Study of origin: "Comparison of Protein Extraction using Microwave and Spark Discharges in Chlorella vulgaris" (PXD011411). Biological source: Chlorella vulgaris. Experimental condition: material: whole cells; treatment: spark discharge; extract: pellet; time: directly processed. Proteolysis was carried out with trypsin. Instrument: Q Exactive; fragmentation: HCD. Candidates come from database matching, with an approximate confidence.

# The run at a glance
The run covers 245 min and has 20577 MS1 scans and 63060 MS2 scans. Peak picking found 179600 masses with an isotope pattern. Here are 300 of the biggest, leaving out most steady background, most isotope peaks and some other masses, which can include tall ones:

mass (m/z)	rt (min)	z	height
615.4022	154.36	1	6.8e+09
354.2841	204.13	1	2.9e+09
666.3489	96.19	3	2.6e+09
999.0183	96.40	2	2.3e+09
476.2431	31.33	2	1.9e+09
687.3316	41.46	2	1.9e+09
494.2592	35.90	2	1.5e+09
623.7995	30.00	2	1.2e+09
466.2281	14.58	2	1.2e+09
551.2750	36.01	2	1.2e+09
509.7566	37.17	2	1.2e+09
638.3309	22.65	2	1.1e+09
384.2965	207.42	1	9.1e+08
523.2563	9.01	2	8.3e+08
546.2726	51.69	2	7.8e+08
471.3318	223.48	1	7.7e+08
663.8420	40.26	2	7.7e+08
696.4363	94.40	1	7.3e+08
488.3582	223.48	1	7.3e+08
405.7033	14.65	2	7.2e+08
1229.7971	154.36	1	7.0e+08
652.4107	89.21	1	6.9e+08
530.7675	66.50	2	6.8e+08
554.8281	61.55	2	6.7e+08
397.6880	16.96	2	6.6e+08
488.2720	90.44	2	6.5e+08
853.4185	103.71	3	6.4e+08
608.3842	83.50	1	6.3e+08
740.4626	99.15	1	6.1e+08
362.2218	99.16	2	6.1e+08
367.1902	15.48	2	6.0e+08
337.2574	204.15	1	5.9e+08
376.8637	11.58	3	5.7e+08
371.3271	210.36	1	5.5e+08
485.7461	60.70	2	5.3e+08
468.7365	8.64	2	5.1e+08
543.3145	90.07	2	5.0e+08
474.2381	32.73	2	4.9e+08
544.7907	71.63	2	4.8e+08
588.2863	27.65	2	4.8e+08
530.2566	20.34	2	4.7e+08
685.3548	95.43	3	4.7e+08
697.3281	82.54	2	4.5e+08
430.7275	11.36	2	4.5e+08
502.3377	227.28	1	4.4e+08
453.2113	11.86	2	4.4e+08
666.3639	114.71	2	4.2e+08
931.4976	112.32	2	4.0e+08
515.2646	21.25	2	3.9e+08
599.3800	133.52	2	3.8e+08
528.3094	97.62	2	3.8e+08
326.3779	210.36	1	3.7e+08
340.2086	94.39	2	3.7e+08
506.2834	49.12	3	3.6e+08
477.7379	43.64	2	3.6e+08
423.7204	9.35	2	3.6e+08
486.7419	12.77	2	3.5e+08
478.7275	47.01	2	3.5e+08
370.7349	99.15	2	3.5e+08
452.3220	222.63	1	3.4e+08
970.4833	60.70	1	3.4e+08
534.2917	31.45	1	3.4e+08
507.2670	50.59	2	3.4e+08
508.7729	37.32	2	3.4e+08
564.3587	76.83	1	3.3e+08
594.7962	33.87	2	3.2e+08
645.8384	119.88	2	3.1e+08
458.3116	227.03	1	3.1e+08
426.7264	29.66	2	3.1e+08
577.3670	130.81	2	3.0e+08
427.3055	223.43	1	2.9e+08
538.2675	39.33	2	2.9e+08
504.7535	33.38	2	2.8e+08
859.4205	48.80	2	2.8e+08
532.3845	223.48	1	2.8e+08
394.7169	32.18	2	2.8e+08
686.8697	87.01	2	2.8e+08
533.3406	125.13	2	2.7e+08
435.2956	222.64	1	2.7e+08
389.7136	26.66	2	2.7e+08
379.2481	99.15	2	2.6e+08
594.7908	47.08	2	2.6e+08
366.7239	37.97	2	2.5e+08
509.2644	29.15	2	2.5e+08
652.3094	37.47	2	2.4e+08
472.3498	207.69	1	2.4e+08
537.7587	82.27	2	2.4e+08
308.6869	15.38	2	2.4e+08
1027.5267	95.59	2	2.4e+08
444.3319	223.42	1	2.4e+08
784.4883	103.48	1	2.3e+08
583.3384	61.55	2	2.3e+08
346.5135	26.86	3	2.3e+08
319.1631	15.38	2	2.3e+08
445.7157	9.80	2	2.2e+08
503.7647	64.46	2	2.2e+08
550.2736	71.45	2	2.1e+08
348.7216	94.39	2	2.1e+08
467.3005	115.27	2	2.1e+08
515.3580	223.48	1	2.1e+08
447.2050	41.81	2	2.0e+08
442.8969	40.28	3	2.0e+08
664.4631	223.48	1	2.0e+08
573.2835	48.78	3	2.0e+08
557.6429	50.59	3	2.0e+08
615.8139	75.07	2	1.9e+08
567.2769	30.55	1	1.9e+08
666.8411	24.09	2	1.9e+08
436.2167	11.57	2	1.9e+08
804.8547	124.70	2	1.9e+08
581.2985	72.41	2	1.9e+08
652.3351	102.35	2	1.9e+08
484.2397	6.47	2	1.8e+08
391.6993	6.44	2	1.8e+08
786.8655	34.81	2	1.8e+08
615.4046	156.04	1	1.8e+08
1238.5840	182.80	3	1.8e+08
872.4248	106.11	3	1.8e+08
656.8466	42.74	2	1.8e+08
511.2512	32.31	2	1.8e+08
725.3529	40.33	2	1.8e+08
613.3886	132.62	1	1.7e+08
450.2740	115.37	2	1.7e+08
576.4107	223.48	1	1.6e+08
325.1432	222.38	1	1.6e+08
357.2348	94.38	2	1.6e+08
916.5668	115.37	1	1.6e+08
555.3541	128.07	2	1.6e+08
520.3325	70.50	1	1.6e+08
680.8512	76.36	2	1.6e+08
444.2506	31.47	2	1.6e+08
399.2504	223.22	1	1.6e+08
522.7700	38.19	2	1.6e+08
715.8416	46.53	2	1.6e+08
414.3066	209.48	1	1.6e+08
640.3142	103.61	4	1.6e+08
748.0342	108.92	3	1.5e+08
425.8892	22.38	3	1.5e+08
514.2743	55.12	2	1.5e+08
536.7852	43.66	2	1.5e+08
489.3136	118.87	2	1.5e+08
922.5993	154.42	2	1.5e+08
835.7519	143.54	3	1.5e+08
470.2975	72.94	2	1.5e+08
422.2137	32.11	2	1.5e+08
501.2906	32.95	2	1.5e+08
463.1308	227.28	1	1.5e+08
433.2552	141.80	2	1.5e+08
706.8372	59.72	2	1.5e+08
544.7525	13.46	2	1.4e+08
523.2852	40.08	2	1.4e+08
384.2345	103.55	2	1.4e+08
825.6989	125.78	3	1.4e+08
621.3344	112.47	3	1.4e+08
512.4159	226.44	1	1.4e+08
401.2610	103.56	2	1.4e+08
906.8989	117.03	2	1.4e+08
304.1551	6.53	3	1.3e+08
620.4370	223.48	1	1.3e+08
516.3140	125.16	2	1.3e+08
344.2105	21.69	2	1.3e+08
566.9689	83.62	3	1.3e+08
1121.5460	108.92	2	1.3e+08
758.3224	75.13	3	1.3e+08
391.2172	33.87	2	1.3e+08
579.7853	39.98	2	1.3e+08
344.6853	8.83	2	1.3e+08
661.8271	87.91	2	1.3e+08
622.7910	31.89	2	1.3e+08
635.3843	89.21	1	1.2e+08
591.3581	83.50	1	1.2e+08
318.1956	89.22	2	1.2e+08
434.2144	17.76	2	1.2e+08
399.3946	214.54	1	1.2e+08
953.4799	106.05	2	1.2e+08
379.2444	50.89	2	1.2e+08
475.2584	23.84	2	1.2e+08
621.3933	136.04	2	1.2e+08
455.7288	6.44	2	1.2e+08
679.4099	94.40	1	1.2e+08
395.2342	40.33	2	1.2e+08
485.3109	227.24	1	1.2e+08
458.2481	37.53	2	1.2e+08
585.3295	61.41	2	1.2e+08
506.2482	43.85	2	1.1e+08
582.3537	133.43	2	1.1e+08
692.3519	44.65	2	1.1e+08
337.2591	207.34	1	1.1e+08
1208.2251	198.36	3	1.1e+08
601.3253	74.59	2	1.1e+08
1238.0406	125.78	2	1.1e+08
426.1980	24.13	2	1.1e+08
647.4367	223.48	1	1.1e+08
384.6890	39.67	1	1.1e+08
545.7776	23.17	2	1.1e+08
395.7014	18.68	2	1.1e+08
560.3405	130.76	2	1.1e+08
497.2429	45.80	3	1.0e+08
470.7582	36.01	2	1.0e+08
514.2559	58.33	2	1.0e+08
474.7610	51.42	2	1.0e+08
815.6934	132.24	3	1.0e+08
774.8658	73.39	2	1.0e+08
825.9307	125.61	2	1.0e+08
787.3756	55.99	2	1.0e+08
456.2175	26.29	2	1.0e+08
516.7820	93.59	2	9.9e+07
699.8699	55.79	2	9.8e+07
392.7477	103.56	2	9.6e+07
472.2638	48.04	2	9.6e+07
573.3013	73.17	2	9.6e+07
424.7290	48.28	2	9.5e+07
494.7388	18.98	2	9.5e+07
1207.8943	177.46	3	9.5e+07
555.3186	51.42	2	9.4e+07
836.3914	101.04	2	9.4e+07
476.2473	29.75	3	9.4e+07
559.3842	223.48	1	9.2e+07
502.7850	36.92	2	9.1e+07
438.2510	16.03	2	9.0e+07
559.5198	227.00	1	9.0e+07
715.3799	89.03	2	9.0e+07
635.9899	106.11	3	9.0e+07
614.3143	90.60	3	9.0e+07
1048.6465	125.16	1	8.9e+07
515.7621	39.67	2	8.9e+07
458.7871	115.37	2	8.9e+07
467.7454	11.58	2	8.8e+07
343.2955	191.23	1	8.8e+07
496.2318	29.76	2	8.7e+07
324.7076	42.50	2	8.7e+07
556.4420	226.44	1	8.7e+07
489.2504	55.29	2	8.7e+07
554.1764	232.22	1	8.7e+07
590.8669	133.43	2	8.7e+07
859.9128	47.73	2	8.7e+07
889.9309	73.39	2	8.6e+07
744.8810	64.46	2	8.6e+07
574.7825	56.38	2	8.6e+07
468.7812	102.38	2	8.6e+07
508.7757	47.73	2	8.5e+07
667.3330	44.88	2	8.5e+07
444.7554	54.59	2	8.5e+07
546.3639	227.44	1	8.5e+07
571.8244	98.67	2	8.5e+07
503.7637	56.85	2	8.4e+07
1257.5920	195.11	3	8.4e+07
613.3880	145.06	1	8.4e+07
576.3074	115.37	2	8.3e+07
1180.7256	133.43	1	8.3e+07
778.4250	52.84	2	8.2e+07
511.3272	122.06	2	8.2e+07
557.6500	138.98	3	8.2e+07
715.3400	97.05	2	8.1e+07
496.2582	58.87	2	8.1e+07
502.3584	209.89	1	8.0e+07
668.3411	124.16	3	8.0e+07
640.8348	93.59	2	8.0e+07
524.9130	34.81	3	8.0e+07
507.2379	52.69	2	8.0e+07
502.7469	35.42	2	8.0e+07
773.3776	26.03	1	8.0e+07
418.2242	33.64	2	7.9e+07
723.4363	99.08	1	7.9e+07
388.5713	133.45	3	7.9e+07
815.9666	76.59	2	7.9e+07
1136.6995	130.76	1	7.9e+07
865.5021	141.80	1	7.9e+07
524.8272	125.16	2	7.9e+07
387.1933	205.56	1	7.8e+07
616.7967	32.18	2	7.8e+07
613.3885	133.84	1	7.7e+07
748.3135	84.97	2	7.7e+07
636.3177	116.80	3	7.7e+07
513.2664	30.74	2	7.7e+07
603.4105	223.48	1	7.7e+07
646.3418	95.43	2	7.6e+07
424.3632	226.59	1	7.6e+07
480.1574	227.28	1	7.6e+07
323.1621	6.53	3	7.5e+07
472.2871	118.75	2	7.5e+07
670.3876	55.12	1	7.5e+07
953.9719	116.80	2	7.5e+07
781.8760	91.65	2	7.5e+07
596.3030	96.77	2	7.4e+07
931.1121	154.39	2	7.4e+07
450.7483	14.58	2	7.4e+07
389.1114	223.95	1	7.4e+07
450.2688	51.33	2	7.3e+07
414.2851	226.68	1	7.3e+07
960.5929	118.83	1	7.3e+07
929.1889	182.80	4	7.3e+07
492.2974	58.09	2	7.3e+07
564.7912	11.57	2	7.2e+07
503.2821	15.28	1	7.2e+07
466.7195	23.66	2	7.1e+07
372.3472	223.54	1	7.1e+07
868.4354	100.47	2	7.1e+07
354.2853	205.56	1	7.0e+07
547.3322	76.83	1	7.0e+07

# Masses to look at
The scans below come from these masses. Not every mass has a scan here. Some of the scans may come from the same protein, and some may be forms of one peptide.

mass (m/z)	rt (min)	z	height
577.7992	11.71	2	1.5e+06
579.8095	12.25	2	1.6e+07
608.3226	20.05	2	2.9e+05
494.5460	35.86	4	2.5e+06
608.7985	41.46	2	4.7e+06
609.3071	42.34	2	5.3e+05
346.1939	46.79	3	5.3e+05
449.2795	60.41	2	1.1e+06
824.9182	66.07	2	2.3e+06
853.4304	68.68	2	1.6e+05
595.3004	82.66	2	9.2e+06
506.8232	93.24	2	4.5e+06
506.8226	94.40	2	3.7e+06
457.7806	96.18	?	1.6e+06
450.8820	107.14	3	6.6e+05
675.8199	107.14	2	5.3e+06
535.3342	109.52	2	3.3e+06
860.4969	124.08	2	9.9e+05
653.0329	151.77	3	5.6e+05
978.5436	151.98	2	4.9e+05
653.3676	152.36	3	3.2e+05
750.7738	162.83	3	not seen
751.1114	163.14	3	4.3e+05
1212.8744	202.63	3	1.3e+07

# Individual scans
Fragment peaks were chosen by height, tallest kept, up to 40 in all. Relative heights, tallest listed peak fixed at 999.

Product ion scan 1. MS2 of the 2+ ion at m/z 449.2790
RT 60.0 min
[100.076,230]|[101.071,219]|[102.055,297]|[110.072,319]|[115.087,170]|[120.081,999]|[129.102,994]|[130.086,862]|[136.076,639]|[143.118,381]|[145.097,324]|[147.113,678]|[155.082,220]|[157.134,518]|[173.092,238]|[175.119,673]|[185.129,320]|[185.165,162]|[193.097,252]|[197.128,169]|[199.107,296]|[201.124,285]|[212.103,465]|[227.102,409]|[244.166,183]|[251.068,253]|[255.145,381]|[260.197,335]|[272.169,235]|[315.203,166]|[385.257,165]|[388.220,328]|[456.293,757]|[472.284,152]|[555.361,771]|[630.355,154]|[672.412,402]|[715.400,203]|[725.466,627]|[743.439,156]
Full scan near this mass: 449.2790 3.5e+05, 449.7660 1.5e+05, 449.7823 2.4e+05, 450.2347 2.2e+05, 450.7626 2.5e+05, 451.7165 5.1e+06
Explained peaks:
  555.361 y5
  456.293 y4
  175.119 y1
  725.466 y7
  212.103 b3-18
  255.145 y2-17
  145.097 a2
  173.092 b2
  272.169 y2
  155.082 b2-18
  385.257 y3
Call: ATGLVALPR
Reliability: near certain, 99%
Source protein: Uncharacterized protein (D9Q98_003557, A0A9D4TU83)

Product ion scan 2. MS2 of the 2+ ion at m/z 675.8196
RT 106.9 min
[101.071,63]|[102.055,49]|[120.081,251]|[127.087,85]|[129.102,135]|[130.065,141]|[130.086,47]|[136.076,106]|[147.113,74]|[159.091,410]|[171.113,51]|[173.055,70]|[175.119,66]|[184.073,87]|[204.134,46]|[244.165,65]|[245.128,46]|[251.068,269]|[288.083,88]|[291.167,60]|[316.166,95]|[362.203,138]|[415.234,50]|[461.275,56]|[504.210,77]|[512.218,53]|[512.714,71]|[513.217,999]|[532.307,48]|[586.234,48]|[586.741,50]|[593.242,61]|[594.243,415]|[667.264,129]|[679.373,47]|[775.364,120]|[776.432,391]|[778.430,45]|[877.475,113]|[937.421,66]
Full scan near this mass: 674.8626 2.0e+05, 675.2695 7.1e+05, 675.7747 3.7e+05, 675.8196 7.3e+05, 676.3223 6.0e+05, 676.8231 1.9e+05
Explained peaks:
  159.091 immonium W
  776.432 y8
  120.081 immonium F
  362.203 y4
  129.102 y1-18
  877.475 y9
  316.166 PFA internal
  288.083 b3
  147.113 y1
  173.055 b2
  291.167 y3
  461.275 y5
  415.234 PFAV internal
  532.307 y6
  679.373 y7
  130.086 y1-17
  204.134 y2
Call: DGDWTPFAVASGK
Reliability: near certain, 99%
Source protein: DJ-1/PfpI domain-containing protein (D9Q98_009640, A0A9D4YSL4)

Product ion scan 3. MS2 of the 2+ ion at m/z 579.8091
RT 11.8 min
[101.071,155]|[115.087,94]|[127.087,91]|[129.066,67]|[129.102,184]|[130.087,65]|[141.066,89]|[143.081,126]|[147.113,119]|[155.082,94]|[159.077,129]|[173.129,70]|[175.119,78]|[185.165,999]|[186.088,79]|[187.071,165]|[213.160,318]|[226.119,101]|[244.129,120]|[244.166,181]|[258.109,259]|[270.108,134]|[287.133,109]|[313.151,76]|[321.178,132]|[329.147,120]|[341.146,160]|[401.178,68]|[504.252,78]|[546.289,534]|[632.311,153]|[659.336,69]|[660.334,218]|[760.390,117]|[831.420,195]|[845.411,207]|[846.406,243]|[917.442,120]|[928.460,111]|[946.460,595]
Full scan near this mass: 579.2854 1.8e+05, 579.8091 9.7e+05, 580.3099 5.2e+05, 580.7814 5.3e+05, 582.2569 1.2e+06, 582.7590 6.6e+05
Explained peaks:
  185.165 a2
  946.460 y9
  546.289 y5
  213.160 b2
  660.334 y6
  845.411 y8
  129.102 y1-18
  101.071 immonium Q
  321.178 y3
  159.077 TG internal
  147.113 y1
  287.133 TGQ internal
  226.119 PQ internal
  141.066 TG-18 internal
  186.088 GQ internal
  313.151 PQS internal
  401.178 TGQN internal
  130.087 y1-17
Call: LVTGQNPQSSK
Reliability: near certain, 99%
Source protein: DJ-1/PfpI domain-containing protein (D9Q98_009640, A0A9D4YSL4)

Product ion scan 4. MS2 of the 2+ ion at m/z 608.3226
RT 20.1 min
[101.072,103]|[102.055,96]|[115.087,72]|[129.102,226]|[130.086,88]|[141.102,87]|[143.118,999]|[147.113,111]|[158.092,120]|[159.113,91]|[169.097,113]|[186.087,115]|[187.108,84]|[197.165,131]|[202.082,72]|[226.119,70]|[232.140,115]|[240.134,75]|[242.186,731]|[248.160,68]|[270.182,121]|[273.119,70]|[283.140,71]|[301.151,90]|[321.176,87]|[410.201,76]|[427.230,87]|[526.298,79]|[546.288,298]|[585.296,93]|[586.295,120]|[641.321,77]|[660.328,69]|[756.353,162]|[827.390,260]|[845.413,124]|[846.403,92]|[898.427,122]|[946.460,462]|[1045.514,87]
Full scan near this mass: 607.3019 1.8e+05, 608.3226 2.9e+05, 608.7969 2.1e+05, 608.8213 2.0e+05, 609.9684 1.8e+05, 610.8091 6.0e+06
Compared with scan 3, the neutral mass is about 57.03 Da heavier. Recurring here: that scan's y1, y3, y5, y6, y8 and y9. Shifted by that mass: that scan's b2 to 270.182.
Explained peaks:
  143.118 a1
  242.186 a2
  946.460 y9
  546.288 y5
  827.390 y8-18
  129.102 y1-18
  845.413 y8
  270.182 b2
  158.092 GQ-28 internal
  186.087 GQ internal
  147.113 y1
  101.072 immonium Q
  130.086 y1-17
  321.176 y3
  1045.514 y10
  226.119 PQ internal
  660.328 y6
Call: (cam)-LVTGQNPQSSK
Reliability: likely, 80%
Source protein: DJ-1/PfpI domain-containing protein (D9Q98_009640, A0A9D4YSL4), if the peptide is right

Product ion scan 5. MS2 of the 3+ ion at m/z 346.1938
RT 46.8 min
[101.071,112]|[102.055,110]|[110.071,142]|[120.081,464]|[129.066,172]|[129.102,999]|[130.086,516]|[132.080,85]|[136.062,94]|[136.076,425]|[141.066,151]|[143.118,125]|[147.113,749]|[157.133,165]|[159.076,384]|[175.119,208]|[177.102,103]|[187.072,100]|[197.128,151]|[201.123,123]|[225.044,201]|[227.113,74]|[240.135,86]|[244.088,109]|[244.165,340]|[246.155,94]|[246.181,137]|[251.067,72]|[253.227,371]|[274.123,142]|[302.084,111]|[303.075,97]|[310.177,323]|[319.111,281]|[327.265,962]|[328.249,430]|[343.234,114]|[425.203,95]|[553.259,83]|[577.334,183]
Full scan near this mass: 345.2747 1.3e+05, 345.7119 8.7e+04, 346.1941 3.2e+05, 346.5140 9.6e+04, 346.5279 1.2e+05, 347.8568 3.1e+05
Explained peaks:
  129.102 y1-18
  147.113 y1
  130.086 y1-17
  136.076 immonium Y
  310.177 y2
  343.234 a3
  102.055 immonium E
  425.203 y3
  553.259 y5
Call: IKELGADYK
Reliability: near certain, 98%
Source protein: DJ-1/PfpI domain-containing protein (D9Q98_009640, A0A9D4YSL4)

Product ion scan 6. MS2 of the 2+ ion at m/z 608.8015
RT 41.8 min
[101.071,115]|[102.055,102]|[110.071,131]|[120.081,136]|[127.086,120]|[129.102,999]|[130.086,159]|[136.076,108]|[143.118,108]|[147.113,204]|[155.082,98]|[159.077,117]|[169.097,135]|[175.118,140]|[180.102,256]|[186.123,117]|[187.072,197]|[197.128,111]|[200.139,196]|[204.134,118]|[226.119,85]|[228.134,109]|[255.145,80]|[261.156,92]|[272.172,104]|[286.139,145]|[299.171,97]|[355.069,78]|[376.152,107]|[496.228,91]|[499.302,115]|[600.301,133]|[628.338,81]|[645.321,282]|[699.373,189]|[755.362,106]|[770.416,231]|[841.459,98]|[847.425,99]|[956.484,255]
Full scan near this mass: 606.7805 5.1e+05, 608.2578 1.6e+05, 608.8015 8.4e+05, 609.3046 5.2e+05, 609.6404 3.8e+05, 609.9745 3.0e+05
Explained peaks:
  956.484 y10
  770.416 y8
  699.373 y7
  175.118 y1
  600.301 precursor-17^2+
  499.302 y5
  197.128 b2-64
  228.134 AGV internal
  376.152 b3
  272.172 y2
  102.055 immonium E
  841.459 y9
  628.338 y6
  255.145 y2-17
Call: LM(ox)DAAAEAGVPR
Reliability: near certain, 99%
Source protein: NAD(P)-binding domain-containing protein (D9Q98_005491, A0A9D4YVZ6)

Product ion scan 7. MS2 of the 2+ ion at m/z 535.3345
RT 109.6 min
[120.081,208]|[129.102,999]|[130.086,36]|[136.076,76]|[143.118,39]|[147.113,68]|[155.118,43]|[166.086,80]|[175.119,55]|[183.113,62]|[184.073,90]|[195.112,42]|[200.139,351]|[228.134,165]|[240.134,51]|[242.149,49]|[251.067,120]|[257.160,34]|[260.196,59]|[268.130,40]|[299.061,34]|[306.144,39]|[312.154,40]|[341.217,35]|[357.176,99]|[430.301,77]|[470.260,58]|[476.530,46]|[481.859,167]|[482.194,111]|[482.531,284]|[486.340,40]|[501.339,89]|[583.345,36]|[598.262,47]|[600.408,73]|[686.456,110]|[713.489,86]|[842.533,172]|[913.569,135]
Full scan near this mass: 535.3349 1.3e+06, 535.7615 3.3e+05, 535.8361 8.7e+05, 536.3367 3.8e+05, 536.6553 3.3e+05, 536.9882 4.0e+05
Explained peaks:
  129.102 a1
  200.139 a2
  842.533 y8
  228.134 b2
  913.569 y9
  357.176 b3
  501.339 y5
  713.489 y7
  430.301 y4
  600.408 y6
  147.113 y1
  260.196 y2
  470.260 b4
  242.149 AGI internal
  130.086 y1-17
  341.217 LVAG internal
Call: (cam)-VAELVAGILK
Reliability: very likely, 85%
Source protein: DJ-1/PfpI domain-containing protein (D9Q98_009640, A0A9D4YSL4)

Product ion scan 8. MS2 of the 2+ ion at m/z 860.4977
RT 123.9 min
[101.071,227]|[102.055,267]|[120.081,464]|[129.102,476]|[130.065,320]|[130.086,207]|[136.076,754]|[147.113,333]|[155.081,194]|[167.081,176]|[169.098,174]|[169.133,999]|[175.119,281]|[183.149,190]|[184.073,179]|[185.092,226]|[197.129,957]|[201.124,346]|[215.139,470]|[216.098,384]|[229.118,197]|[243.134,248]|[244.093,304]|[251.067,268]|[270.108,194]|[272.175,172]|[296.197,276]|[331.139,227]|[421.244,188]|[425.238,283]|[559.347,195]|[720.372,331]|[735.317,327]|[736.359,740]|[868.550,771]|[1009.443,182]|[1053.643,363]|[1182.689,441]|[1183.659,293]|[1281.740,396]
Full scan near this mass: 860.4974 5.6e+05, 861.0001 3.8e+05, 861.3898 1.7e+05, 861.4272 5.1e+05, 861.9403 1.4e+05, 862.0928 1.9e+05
Explained peaks:
  868.550 y8
  129.102 y1-18
  215.139 a2
  1281.740 y12
  1053.643 y10
  147.113 y1
  425.238 PVVE internal
  296.197 PVV internal
  102.055 a1
  243.134 b2
  101.071 immonium Q
  130.086 y1-17
  559.347 y5
  421.244 b4-18
Call: ELPVVEGQPLVGLELK
Reliability: very likely, 90%
Source protein: Uncharacterized protein (D9Q98_003557, A0A9D4TU83)

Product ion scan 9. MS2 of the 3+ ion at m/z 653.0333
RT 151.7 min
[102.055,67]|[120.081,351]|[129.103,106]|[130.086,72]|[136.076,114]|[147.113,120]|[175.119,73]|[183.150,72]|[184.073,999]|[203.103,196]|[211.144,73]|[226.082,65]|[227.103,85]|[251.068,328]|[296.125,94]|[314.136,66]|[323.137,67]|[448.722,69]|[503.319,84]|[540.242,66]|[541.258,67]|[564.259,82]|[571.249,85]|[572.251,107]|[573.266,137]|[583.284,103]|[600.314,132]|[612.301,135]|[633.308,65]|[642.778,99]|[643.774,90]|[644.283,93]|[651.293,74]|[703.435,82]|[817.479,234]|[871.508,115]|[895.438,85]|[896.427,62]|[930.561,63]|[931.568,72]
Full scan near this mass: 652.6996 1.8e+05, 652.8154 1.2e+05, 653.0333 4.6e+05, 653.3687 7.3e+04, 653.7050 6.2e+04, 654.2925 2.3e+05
Explained peaks:
  120.081 immonium F
  817.479 y8
  600.314 b5
  147.113 y1
  129.103 y1-18
  583.284 b5-17
  296.125 PES-18 internal
  895.438 b8-18
  503.319 y5
  703.435 y7
  931.568 y9 isotope
  130.086 y1-17
  323.137 b3-17
  102.055 immonium E
  314.136 PES internal
  226.082 b2-17
  930.561 y9
Call: QNPLFPESLINSISVAVK isolated at M+1
Reliability: very likely, 90%
Source protein: Glutaredoxin domain-containing protein (D9Q98_003174, A0A9D4TS40)

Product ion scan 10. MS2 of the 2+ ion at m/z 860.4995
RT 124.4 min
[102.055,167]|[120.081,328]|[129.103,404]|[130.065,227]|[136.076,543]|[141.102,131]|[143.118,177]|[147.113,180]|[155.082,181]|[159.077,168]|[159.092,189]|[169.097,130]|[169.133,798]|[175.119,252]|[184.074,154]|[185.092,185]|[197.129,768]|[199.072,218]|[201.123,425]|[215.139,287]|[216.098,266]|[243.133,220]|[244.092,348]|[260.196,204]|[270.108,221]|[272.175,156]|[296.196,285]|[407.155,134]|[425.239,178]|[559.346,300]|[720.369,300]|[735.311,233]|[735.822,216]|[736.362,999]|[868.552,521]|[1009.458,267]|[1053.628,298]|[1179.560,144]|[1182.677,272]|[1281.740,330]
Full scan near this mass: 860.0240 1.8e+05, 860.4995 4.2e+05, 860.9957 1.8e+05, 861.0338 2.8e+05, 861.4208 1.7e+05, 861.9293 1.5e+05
The same precursor as scan 8. Shared peaks include that scan's b2, y1, y5, y8, y10 and y12.
Explained peaks:
  868.552 y8
  129.103 y1-18
  1281.740 y12
  559.346 y5
  1053.628 y10
  215.139 a2
  296.196 PVV internal
  1182.677 y11
  243.133 b2
  260.196 y2
  147.113 y1
  425.239 PVVE internal
  102.055 a1
Call: ELPVVEGQPLVGLELK
Reliability: near certain, 99%
Source protein: Uncharacterized protein (D9Q98_003557, A0A9D4TU83)

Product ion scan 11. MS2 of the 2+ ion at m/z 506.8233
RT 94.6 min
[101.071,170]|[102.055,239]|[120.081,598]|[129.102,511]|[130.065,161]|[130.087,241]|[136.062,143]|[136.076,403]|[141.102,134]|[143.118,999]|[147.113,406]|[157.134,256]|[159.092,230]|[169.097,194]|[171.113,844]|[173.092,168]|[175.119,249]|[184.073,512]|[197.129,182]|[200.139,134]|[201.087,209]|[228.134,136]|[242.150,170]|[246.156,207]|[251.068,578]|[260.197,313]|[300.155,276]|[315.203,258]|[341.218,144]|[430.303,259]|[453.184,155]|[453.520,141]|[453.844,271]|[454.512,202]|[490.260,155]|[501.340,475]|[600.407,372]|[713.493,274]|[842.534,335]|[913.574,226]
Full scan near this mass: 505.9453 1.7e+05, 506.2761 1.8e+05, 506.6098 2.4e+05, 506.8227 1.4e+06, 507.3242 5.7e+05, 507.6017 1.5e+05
Against scan 7, the neutral mass is about 57.02 Da lighter. The peaks in common include scan 7's y1, y2, y4, y5, y6, y7, y8 and y9. Moved by the same mass: that scan's b2 to 171.113, b3 to 300.155.
Explained peaks:
  143.118 a2
  171.113 b2
  129.102 y1-18
  501.340 y5
  147.113 y1
  600.407 y6
  842.534 y8
  260.197 y2
  300.155 b3
  713.493 y7
  430.303 y4
  130.087 y1-17
  102.055 immonium E
  913.574 y9
  201.087 AE internal
  242.150 AGI internal
  173.092 AE-28 internal
  341.218 LVAG internal
  228.134 VAG internal
Call: VAELVAGILK
Reliability: near certain, 99%
Source protein: DJ-1/PfpI domain-containing protein (D9Q98_009640, A0A9D4YSL4)

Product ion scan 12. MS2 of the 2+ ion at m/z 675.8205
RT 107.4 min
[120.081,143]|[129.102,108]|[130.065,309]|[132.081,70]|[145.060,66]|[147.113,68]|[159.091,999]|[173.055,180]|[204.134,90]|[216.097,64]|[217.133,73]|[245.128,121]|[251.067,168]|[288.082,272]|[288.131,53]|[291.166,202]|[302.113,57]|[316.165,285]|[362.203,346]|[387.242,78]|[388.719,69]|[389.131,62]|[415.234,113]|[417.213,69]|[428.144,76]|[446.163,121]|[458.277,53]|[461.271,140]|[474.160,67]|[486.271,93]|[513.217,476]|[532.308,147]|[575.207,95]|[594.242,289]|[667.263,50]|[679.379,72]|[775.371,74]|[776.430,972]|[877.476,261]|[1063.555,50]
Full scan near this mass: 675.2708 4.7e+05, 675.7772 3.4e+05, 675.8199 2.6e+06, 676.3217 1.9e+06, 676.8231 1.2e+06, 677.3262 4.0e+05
The same precursor as scan 2. The peaks in common include scan 2's y2, y3, y4, y5, y6, y7, y8 and y9.
Explained peaks:
  159.091 immonium W
  776.430 y8
  362.203 y4
  316.165 PFA internal
  288.082 b3
  877.476 y9
  291.166 y3
  173.055 b2
  532.308 y6
  120.081 immonium F
  461.271 y5
  446.163 a4
  245.128 PF internal
  415.234 PFAV internal
  129.102 y1-18
  575.207 b5
  486.271 PFAVA internal
  204.134 y2
  217.133 PF-28 internal
  679.379 y7
  388.719 y8^2+
  417.213 TPFA internal
  147.113 y1
  474.160 b4
  145.060 a2
  216.097 ASG internal
  302.113 DW internal
  1063.555 y10
Call: DGDWTPFAVASGK
Reliability: near certain, 99%
Source protein: DJ-1/PfpI domain-containing protein (D9Q98_009640, A0A9D4YSL4)

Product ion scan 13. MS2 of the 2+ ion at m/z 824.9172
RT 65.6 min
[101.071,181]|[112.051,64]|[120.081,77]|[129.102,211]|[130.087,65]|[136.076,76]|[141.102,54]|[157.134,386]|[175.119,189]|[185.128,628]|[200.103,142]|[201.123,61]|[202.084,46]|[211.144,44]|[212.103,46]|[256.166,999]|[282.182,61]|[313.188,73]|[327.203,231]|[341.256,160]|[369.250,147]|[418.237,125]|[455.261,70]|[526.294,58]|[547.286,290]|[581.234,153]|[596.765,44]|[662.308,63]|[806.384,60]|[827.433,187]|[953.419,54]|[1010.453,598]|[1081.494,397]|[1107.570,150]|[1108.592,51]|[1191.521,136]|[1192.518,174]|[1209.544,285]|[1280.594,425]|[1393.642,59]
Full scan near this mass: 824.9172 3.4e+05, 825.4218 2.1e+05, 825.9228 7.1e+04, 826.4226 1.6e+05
Explained peaks:
  256.166 b3
  185.128 b2
  1010.453 y9
  1280.594 y12
  1081.494 y10
  157.134 a2
  547.286 y5
  1209.544 y11
  175.119 y1
  101.071 immonium Q
  1192.518 y11-17
  341.256 a4
  369.250 b4
  200.103 AQ internal
  1191.521 y11-18
  418.237 y4
  136.076 immonium Y
  313.188 IAQ internal
  662.308 y6
  953.419 y8
  596.765 y11-17^2+
Call: ALAIAQAGQYDEAATR
Reliability: near certain, 99%
Source protein: Glutaredoxin domain-containing protein (D9Q98_003174, A0A9D4TS40)

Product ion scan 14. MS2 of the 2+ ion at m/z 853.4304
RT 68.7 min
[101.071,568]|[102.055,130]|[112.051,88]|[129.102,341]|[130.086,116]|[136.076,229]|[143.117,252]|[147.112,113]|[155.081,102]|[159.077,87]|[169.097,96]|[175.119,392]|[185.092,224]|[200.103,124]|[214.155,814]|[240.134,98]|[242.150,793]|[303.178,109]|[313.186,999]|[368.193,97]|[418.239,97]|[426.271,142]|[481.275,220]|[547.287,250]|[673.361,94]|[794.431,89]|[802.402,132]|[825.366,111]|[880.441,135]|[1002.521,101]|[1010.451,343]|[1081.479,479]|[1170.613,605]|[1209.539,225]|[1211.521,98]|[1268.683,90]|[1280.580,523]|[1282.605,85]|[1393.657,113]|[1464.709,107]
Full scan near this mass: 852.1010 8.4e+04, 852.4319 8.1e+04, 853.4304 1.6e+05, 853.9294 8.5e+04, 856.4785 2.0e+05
Against scan 13, the neutral mass is about 57.03 Da heavier. The peaks in common include scan 13's y1, y4, y5, y9, y10, y11 and y12. Shifted by that mass: that scan's b2 to 242.150, b3 to 313.186, b4 to 426.271.
Explained peaks:
  313.186 b3
  214.155 a2
  242.150 b2
  101.071 a1
  1280.580 y12
  1081.479 y10
  175.119 y1
  1010.451 y9
  547.287 y5
  136.076 immonium Y
  1209.539 y11
  426.271 b4
  102.055 immonium E
  200.103 AQ internal
  1393.657 y13
  825.366 y7
  1464.709 y14
  418.239 y4
Call: (cam)-ALAIAQAGQYDEAATR
Reliability: likely, 70%
Source protein: Glutaredoxin domain-containing protein (D9Q98_003174, A0A9D4TS40), if the peptide is right

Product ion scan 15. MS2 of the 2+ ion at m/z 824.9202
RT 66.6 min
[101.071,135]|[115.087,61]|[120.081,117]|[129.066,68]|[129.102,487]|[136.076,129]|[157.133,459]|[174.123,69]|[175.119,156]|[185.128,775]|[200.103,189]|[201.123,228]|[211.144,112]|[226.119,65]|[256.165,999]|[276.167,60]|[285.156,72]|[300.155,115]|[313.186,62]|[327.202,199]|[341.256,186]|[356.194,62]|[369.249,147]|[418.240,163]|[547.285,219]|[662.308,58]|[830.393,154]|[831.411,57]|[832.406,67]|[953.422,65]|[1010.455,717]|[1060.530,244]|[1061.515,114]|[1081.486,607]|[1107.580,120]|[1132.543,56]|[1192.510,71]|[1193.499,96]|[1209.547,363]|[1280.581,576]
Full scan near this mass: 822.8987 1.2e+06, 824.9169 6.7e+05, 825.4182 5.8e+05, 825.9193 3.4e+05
The same precursor as scan 13. Recurring here: scan 13's y4, y5, y6, y8, y9, y10, y11 and y12.
Explained peaks:
  256.165 b3
  185.128 b2
  1010.455 y9
  1081.486 y10
  1280.581 y12
  157.133 a2
  1209.547 y11
  547.285 y5
  200.103 AQ internal
  341.256 a4
  418.240 y4
  175.119 y1
  369.249 b4
  101.071 immonium Q
  136.076 immonium Y
  1192.510 y11-17
  129.066 AG internal
  953.422 y8
  313.186 IAQ internal
  276.167 y2
  662.308 y6
Call: ALAIAQAGQYDEAATR
Reliability: near certain, 99%
Source protein: Glutaredoxin domain-containing protein (D9Q98_003174, A0A9D4TS40)

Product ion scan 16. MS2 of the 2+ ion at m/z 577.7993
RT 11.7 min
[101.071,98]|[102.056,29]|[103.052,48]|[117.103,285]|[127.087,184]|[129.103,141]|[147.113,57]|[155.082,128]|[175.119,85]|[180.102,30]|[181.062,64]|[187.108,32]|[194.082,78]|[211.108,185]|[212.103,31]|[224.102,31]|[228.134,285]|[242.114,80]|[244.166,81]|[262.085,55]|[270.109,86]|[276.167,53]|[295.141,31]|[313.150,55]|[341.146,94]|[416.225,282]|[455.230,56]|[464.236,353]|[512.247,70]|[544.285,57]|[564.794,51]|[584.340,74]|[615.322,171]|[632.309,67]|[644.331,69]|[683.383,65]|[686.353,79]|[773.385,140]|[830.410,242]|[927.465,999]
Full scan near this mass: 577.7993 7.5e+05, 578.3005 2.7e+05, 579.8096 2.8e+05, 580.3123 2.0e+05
Explained peaks:
  927.465 y10
  464.236 y10^2+
  228.134 b2
  416.225 y4
  830.410 y9
  211.108 b2-17
  127.087 PG-28 internal
  615.322 y6
  773.385 y8
  155.082 PG internal
  101.071 immonium Q
  175.119 y1
  242.114 PGS internal
  686.353 y7
  512.247 PGSAAQ internal
  544.285 y5
  455.230 y10-18^2+
  313.150 QPS internal
  295.141 QPS-18 internal
  224.102 PGS-18 internal
Call: VQPGSAAQPSGR
Reliability: near certain, 99%
Source protein: Uncharacterized protein (D9Q98_003557, A0A9D4TU83)

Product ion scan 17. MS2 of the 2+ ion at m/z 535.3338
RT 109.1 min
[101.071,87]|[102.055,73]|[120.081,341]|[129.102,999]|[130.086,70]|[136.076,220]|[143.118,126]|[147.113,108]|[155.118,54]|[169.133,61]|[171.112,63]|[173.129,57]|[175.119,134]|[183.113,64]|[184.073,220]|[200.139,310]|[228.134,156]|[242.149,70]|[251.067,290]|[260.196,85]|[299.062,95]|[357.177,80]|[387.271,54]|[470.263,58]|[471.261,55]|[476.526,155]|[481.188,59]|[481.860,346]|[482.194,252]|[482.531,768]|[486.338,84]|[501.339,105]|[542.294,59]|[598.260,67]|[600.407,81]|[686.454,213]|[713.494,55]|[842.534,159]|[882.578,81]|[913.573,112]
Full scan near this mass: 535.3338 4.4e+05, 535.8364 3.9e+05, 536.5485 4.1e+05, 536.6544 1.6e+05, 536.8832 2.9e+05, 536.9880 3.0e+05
Same precursor as scan 7. Recurring here: that scan's b4, y1, y2, y5, y6, y7, y8 and y9.
Explained peaks:
  129.102 a1
  200.139 a2
  842.534 y8
  228.134 b2
  913.573 y9
  147.113 y1
  501.339 y5
  260.196 y2
  600.407 y6
  357.177 b3
  102.055 immonium E
  242.149 AGI internal
  130.086 y1-17
  470.263 b4
  713.494 y7
Call: (cam)-VAELVAGILK
Reliability: very likely, 85%
Source protein: DJ-1/PfpI domain-containing protein (D9Q98_009640, A0A9D4YSL4)

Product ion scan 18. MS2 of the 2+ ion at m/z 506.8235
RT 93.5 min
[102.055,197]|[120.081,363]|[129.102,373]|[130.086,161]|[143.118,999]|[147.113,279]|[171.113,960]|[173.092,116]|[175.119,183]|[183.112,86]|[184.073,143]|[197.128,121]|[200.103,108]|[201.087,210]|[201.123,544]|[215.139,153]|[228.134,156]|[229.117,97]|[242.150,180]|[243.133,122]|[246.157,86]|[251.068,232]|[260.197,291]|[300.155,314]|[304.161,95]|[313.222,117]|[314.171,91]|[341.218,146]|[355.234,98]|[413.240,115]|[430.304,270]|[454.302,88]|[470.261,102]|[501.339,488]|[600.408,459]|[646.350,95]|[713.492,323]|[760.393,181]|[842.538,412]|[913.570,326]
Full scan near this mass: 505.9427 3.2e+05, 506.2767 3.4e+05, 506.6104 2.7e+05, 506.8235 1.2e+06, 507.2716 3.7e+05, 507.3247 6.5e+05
Same precursor as scan 11. Shared peaks include scan 11's y1, y2, y4, y5, y6, y7, y8 and y9.
Explained peaks:
  143.118 a2
  171.113 b2
  501.339 y5
  600.408 y6
  842.538 y8
  129.102 y1-18
  913.570 y9
  713.492 y7
  300.155 b3
  260.197 y2
  147.113 y1
  430.304 y4
  201.087 AE internal
  102.055 immonium E
  242.150 AGI internal
  130.086 y1-17
  228.134 VAG internal
  215.139 EL-28 internal
  341.218 LVAG internal
  243.133 EL internal
  173.092 AE-28 internal
  413.240 b4
  355.234 AGIL internal
  314.171 AEL internal
Call: VAELVAGILK
Reliability: near certain, 99%
Source protein: DJ-1/PfpI domain-containing protein (D9Q98_009640, A0A9D4YSL4)

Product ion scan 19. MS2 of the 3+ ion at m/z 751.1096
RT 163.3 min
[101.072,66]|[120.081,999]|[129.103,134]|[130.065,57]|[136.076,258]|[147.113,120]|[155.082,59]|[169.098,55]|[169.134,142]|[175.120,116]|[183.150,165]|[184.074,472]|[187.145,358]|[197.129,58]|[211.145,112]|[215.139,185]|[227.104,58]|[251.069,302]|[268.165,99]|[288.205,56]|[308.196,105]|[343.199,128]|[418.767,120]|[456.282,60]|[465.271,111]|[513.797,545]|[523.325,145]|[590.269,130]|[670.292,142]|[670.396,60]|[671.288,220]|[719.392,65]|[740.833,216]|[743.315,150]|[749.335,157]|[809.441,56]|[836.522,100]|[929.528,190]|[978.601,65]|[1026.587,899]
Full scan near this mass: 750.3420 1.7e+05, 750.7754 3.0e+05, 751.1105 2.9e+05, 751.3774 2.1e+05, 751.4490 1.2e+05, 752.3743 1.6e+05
Explained peaks:
  120.081 immonium F
  1026.587 y10
  513.797 y10^2+
  187.145 a2
  929.528 y9
  215.139 b2
  183.150 IP-28 internal
  523.325 PILGAA internal
  129.103 y1-18
  343.199 b4
  147.113 y1
  211.145 IP internal
  465.271 y9^2+
  308.196 PPL internal
  836.522 b9
  268.165 b3-18
  719.392 y7
  978.601 b11
  456.282 b5
  197.129 b2-18
Call: TLAGIPILGAAFVPPLSVDTVAK isolated at M+1
Reliability: very likely, 90%
Source protein: NAD(P)-binding domain-containing protein (D9Q98_005491, A0A9D4YVZ6)

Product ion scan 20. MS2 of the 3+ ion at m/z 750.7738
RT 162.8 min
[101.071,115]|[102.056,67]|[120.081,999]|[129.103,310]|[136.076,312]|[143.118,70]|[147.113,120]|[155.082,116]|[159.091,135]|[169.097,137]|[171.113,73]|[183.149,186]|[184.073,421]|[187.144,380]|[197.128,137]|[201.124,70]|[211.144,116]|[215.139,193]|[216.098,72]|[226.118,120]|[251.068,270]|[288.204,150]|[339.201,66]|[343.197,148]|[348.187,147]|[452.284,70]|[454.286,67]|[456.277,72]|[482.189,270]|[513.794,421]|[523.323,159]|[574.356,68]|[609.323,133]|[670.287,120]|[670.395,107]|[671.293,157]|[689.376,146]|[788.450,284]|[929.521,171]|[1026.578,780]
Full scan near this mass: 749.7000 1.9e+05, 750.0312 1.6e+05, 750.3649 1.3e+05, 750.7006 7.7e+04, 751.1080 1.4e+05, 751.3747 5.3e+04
Explained peaks:
  120.081 immonium F
  1026.578 y10
  513.794 y10^2+
  187.144 a2
  129.103 y1-18
  215.139 b2
  183.149 IP-28 internal
  929.521 y9
  523.323 PILGAA internal
  343.197 b4
  197.128 b2-18
  609.323 PPLSVD internal
  147.113 y1
  211.144 IP internal
  171.113 GI internal
  456.277 b5
  143.118 GI-28 internal
  201.124 y2-17
  452.284 PILGA internal
  339.201 AGIP internal
Call: TLAGIPILGAAFVPPLSVDTVAK
Reliability: very likely, 90%
Source protein: NAD(P)-binding domain-containing protein (D9Q98_005491, A0A9D4YVZ6)

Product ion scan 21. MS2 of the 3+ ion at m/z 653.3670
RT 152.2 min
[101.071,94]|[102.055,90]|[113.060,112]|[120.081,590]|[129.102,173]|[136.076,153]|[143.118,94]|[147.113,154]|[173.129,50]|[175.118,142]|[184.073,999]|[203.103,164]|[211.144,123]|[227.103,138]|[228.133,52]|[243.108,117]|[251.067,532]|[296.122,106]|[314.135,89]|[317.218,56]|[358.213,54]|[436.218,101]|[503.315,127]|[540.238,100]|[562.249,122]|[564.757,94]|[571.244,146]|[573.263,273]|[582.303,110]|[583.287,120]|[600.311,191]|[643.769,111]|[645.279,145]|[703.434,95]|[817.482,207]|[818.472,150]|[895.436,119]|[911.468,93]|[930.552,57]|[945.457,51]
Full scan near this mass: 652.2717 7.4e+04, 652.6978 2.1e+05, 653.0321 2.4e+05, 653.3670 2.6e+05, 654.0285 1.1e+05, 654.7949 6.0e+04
Explained peaks:
  120.081 immonium F
  817.482 y8
  600.311 b5
  129.102 y1-18
  147.113 y1
  503.315 y5
  583.287 b5-17
  895.436 b8-18
  243.108 b2
  582.303 b5-18
  296.122 PES-18 internal
  436.218 b4-17
  703.434 y7
  101.071 a1
  102.055 immonium E
  314.135 PES internal
  930.552 y9
  317.218 y3
  358.213 PLF internal
Call: QNPLFPESLINSISVAVK isolated at M+2
Reliability: very likely, 90%
Source protein: Glutaredoxin domain-containing protein (D9Q98_003174, A0A9D4TS40)

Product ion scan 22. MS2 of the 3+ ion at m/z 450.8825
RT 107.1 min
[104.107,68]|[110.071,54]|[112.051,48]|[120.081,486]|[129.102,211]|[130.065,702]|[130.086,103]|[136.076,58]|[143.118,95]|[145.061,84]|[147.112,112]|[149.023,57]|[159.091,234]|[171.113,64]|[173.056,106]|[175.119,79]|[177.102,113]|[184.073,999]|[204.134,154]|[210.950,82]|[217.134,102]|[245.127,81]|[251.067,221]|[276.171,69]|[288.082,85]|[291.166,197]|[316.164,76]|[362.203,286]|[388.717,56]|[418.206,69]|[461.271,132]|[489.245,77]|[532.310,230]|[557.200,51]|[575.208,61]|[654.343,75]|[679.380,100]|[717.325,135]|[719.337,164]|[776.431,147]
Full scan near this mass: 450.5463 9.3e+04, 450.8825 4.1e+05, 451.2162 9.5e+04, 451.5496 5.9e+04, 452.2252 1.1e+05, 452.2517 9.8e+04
The same neutral mass as scan 12, in a different charge state and at about the same time. The peaks in common include that scan's y2, y3, y4, y5, y6, y7, y8 and y8^2+.
Explained peaks:
  120.081 immonium F
  362.203 y4
  159.091 immonium W
  532.310 y6
  129.102 y1-18
  291.166 y3
  204.134 y2
  776.431 y8
  461.271 y5
  147.112 y1
  173.056 b2
  130.086 y1-17
  217.134 PF-28 internal
  679.380 y7
  143.118 AV-28 internal
  288.082 b3
  145.061 a2
  245.127 PF internal
  316.164 PFA internal
  171.113 AV internal
  575.208 b5
  388.717 y8^2+
  557.200 b5-18
Call: DGDWTPFAVASGK
Reliability: near certain, 99%
Source protein: DJ-1/PfpI domain-containing protein (D9Q98_009640, A0A9D4YSL4)

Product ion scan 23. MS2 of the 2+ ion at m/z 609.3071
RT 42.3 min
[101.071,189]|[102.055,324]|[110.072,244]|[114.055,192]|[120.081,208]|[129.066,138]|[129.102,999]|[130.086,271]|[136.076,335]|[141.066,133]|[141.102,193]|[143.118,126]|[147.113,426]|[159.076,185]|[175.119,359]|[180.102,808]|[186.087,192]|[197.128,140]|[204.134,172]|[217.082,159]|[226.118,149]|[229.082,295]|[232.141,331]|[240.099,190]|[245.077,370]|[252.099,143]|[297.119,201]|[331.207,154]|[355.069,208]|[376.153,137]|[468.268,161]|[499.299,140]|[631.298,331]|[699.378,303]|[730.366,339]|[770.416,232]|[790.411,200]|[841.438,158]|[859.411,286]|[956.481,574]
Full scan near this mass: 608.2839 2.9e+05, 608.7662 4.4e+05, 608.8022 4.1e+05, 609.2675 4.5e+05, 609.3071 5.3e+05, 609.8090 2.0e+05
Explained peaks:
  956.481 y10
  175.119 y1
  102.055 immonium E
  699.378 y7
  770.416 y8
  499.299 y5
  197.128 b2-64
  376.153 b3
Call: LM(ox)DAAAEAGVPR isolated at M+1
Reliability: near certain, 99%
Source protein: NAD(P)-binding domain-containing protein (D9Q98_005491, A0A9D4YVZ6)

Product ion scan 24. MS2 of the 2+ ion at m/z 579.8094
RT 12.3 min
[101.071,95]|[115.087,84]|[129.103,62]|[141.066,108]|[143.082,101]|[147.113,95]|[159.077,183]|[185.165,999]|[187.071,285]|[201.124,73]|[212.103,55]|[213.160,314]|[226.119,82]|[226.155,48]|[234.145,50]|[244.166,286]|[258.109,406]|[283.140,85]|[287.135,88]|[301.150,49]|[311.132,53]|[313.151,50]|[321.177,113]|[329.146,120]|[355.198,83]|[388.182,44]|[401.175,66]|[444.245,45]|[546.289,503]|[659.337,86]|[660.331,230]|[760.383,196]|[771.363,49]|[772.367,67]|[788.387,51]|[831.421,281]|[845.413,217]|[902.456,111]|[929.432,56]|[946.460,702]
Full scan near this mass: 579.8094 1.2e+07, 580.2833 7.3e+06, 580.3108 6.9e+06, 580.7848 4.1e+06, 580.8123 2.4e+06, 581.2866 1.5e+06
The same precursor as scan 3. Recurring here: that scan's b2, y1, y3, y5, y6, y8 and y9.
Explained peaks:
  185.165 a2
  946.460 y9
  546.289 y5
  213.160 b2
  660.331 y6
  845.413 y8
  159.077 TG internal
  321.177 y3
  141.066 TG-18 internal
  147.113 y1
  101.071 immonium Q
  287.135 TGQ internal
  226.119 PQ internal
  201.124 VT internal
  401.175 TGQN internal
  129.103 y1-18
  929.432 y9-17
  212.103 NP internal
  788.387 y7
  313.151 PQS internal
  234.145 y2
  771.363 y7-17
Call: LVTGQNPQSSK
Reliability: near certain, 99%
Source protein: DJ-1/PfpI domain-containing protein (D9Q98_009640, A0A9D4YSL4)

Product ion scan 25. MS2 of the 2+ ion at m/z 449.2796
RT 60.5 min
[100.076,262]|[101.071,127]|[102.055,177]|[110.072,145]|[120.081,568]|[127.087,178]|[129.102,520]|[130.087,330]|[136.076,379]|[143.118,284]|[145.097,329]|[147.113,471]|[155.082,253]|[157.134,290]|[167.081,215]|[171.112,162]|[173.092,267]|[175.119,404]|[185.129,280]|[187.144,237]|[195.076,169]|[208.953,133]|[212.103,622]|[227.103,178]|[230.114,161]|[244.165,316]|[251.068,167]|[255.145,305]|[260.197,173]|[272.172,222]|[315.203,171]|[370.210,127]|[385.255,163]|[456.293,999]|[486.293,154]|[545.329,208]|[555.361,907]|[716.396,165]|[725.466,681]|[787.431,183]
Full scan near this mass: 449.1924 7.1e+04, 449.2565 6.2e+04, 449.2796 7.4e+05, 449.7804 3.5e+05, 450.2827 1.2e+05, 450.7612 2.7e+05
Same precursor as scan 1. Shared peaks include scan 1's b2, y1, y2, y3, y4, y5 and y7.
Explained peaks:
  456.293 y4
  555.361 y5
  725.466 y7
  212.103 b3-18
  175.119 y1
  145.097 a2
  255.145 y2-17
  157.134 AL-28 internal
  143.118 GL-28 internal
  185.129 AL internal
  173.092 b2
  155.082 b2-18
  272.172 y2
  385.255 y3
  171.112 GL internal
  230.114 b3
Call: ATGLVALPR
Reliability: near certain, 99%
Source protein: Uncharacterized protein (D9Q98_003557, A0A9D4TU83)

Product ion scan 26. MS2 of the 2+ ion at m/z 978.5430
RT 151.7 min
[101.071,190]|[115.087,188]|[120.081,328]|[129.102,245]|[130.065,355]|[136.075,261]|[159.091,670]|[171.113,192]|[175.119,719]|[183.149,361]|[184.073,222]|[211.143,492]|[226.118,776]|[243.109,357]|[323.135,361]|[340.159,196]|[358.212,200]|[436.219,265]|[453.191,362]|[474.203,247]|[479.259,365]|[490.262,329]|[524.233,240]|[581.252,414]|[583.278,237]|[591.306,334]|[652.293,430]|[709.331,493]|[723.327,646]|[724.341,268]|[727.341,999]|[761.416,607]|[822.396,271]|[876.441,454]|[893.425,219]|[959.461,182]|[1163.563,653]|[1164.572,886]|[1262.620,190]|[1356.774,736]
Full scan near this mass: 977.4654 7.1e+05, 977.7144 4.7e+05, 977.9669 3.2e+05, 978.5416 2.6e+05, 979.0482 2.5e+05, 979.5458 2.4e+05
Explained peaks:
  1356.774 y13
  323.135 b3-17
  243.109 b2
  120.081 immonium F
  436.219 b4-17
  129.102 y1-18
  583.278 b5-17
  340.159 b3
  101.071 a1
Call: QNPLFPESLINSISVAVK
Reliability: toss-up, 60%
Source protein: Glutaredoxin domain-containing protein (D9Q98_003174, A0A9D4TS40), if the peptide is right

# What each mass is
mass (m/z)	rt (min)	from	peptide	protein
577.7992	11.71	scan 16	VQPGSAAQPSGR	Uncharacterized protein (A0A9D4TU83)
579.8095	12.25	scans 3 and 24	LVTGQNPQSSK	DJ-1/PfpI domain-containing protein (A0A9D4YSL4)
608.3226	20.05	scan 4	(cam)-LVTGQNPQSSK (uncertain)	DJ-1/PfpI domain-containing protein (A0A9D4YSL4), if the peptide is right
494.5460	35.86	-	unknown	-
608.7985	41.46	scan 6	LM(ox)DAAAEAGVPR	NAD(P)-binding domain-containing protein (A0A9D4YVZ6)
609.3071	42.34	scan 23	LM(ox)DAAAEAGVPR isolated at M+1	NAD(P)-binding domain-containing protein (A0A9D4YVZ6)
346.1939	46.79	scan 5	IKELGADYK	DJ-1/PfpI domain-containing protein (A0A9D4YSL4)
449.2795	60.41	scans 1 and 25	ATGLVALPR	Uncharacterized protein (A0A9D4TU83)
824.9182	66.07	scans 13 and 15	ALAIAQAGQYDEAATR	Glutaredoxin domain-containing protein (A0A9D4TS40)
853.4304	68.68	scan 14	(cam)-ALAIAQAGQYDEAATR (uncertain)	Glutaredoxin domain-containing protein (A0A9D4TS40), if the peptide is right
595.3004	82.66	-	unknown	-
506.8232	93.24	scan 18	VAELVAGILK	DJ-1/PfpI domain-containing protein (A0A9D4YSL4)
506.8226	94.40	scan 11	VAELVAGILK	DJ-1/PfpI domain-containing protein (A0A9D4YSL4)
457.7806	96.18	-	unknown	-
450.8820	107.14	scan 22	DGDWTPFAVASGK	DJ-1/PfpI domain-containing protein (A0A9D4YSL4)
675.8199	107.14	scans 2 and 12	DGDWTPFAVASGK	DJ-1/PfpI domain-containing protein (A0A9D4YSL4)
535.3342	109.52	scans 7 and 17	(cam)-VAELVAGILK	DJ-1/PfpI domain-containing protein (A0A9D4YSL4)
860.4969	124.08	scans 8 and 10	ELPVVEGQPLVGLELK	Uncharacterized protein (A0A9D4TU83)
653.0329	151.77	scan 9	QNPLFPESLINSISVAVK isolated at M+1	Glutaredoxin domain-containing protein (A0A9D4TS40)
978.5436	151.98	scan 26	QNPLFPESLINSISVAVK (uncertain)	Glutaredoxin domain-containing protein (A0A9D4TS40), if the peptide is right
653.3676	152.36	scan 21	QNPLFPESLINSISVAVK isolated at M+2	Glutaredoxin domain-containing protein (A0A9D4TS40)
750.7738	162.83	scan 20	TLAGIPILGAAFVPPLSVDTVAK	NAD(P)-binding domain-containing protein (A0A9D4YVZ6)
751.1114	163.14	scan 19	TLAGIPILGAAFVPPLSVDTVAK isolated at M+1	NAD(P)-binding domain-containing protein (A0A9D4YVZ6)
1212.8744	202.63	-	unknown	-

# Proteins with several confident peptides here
- Scans 1, 8, 10, 16 and 25: 3 peptides of Uncharacterized protein (D9Q98_003557, A0A9D4TU83). These scans cover residues 81-92 and 291-315 of its 323 residues.
- Scans 2, 3, 5, 7, 11, 12, 17, 18, 22 and 24: 4 peptides of DJ-1/PfpI domain-containing protein (D9Q98_009640, A0A9D4YSL4). These scans cover residues 184-192, 194-217 and 219-228 of its 229 residues. Scan 4 may belong here too.
- Scans 6, 19, 20 and 23: 2 peptides of NAD(P)-binding domain-containing protein (D9Q98_005491, A0A9D4YVZ6). These scans cover residues 200-211 and 294-316 of its 341 residues.
- Scans 9, 13, 15 and 21: 2 peptides of Glutaredoxin domain-containing protein (D9Q98_003174, A0A9D4TS40). These scans cover residues 44-61 and 71-86 of its 188 residues. Scans 14 and 26 may belong here too.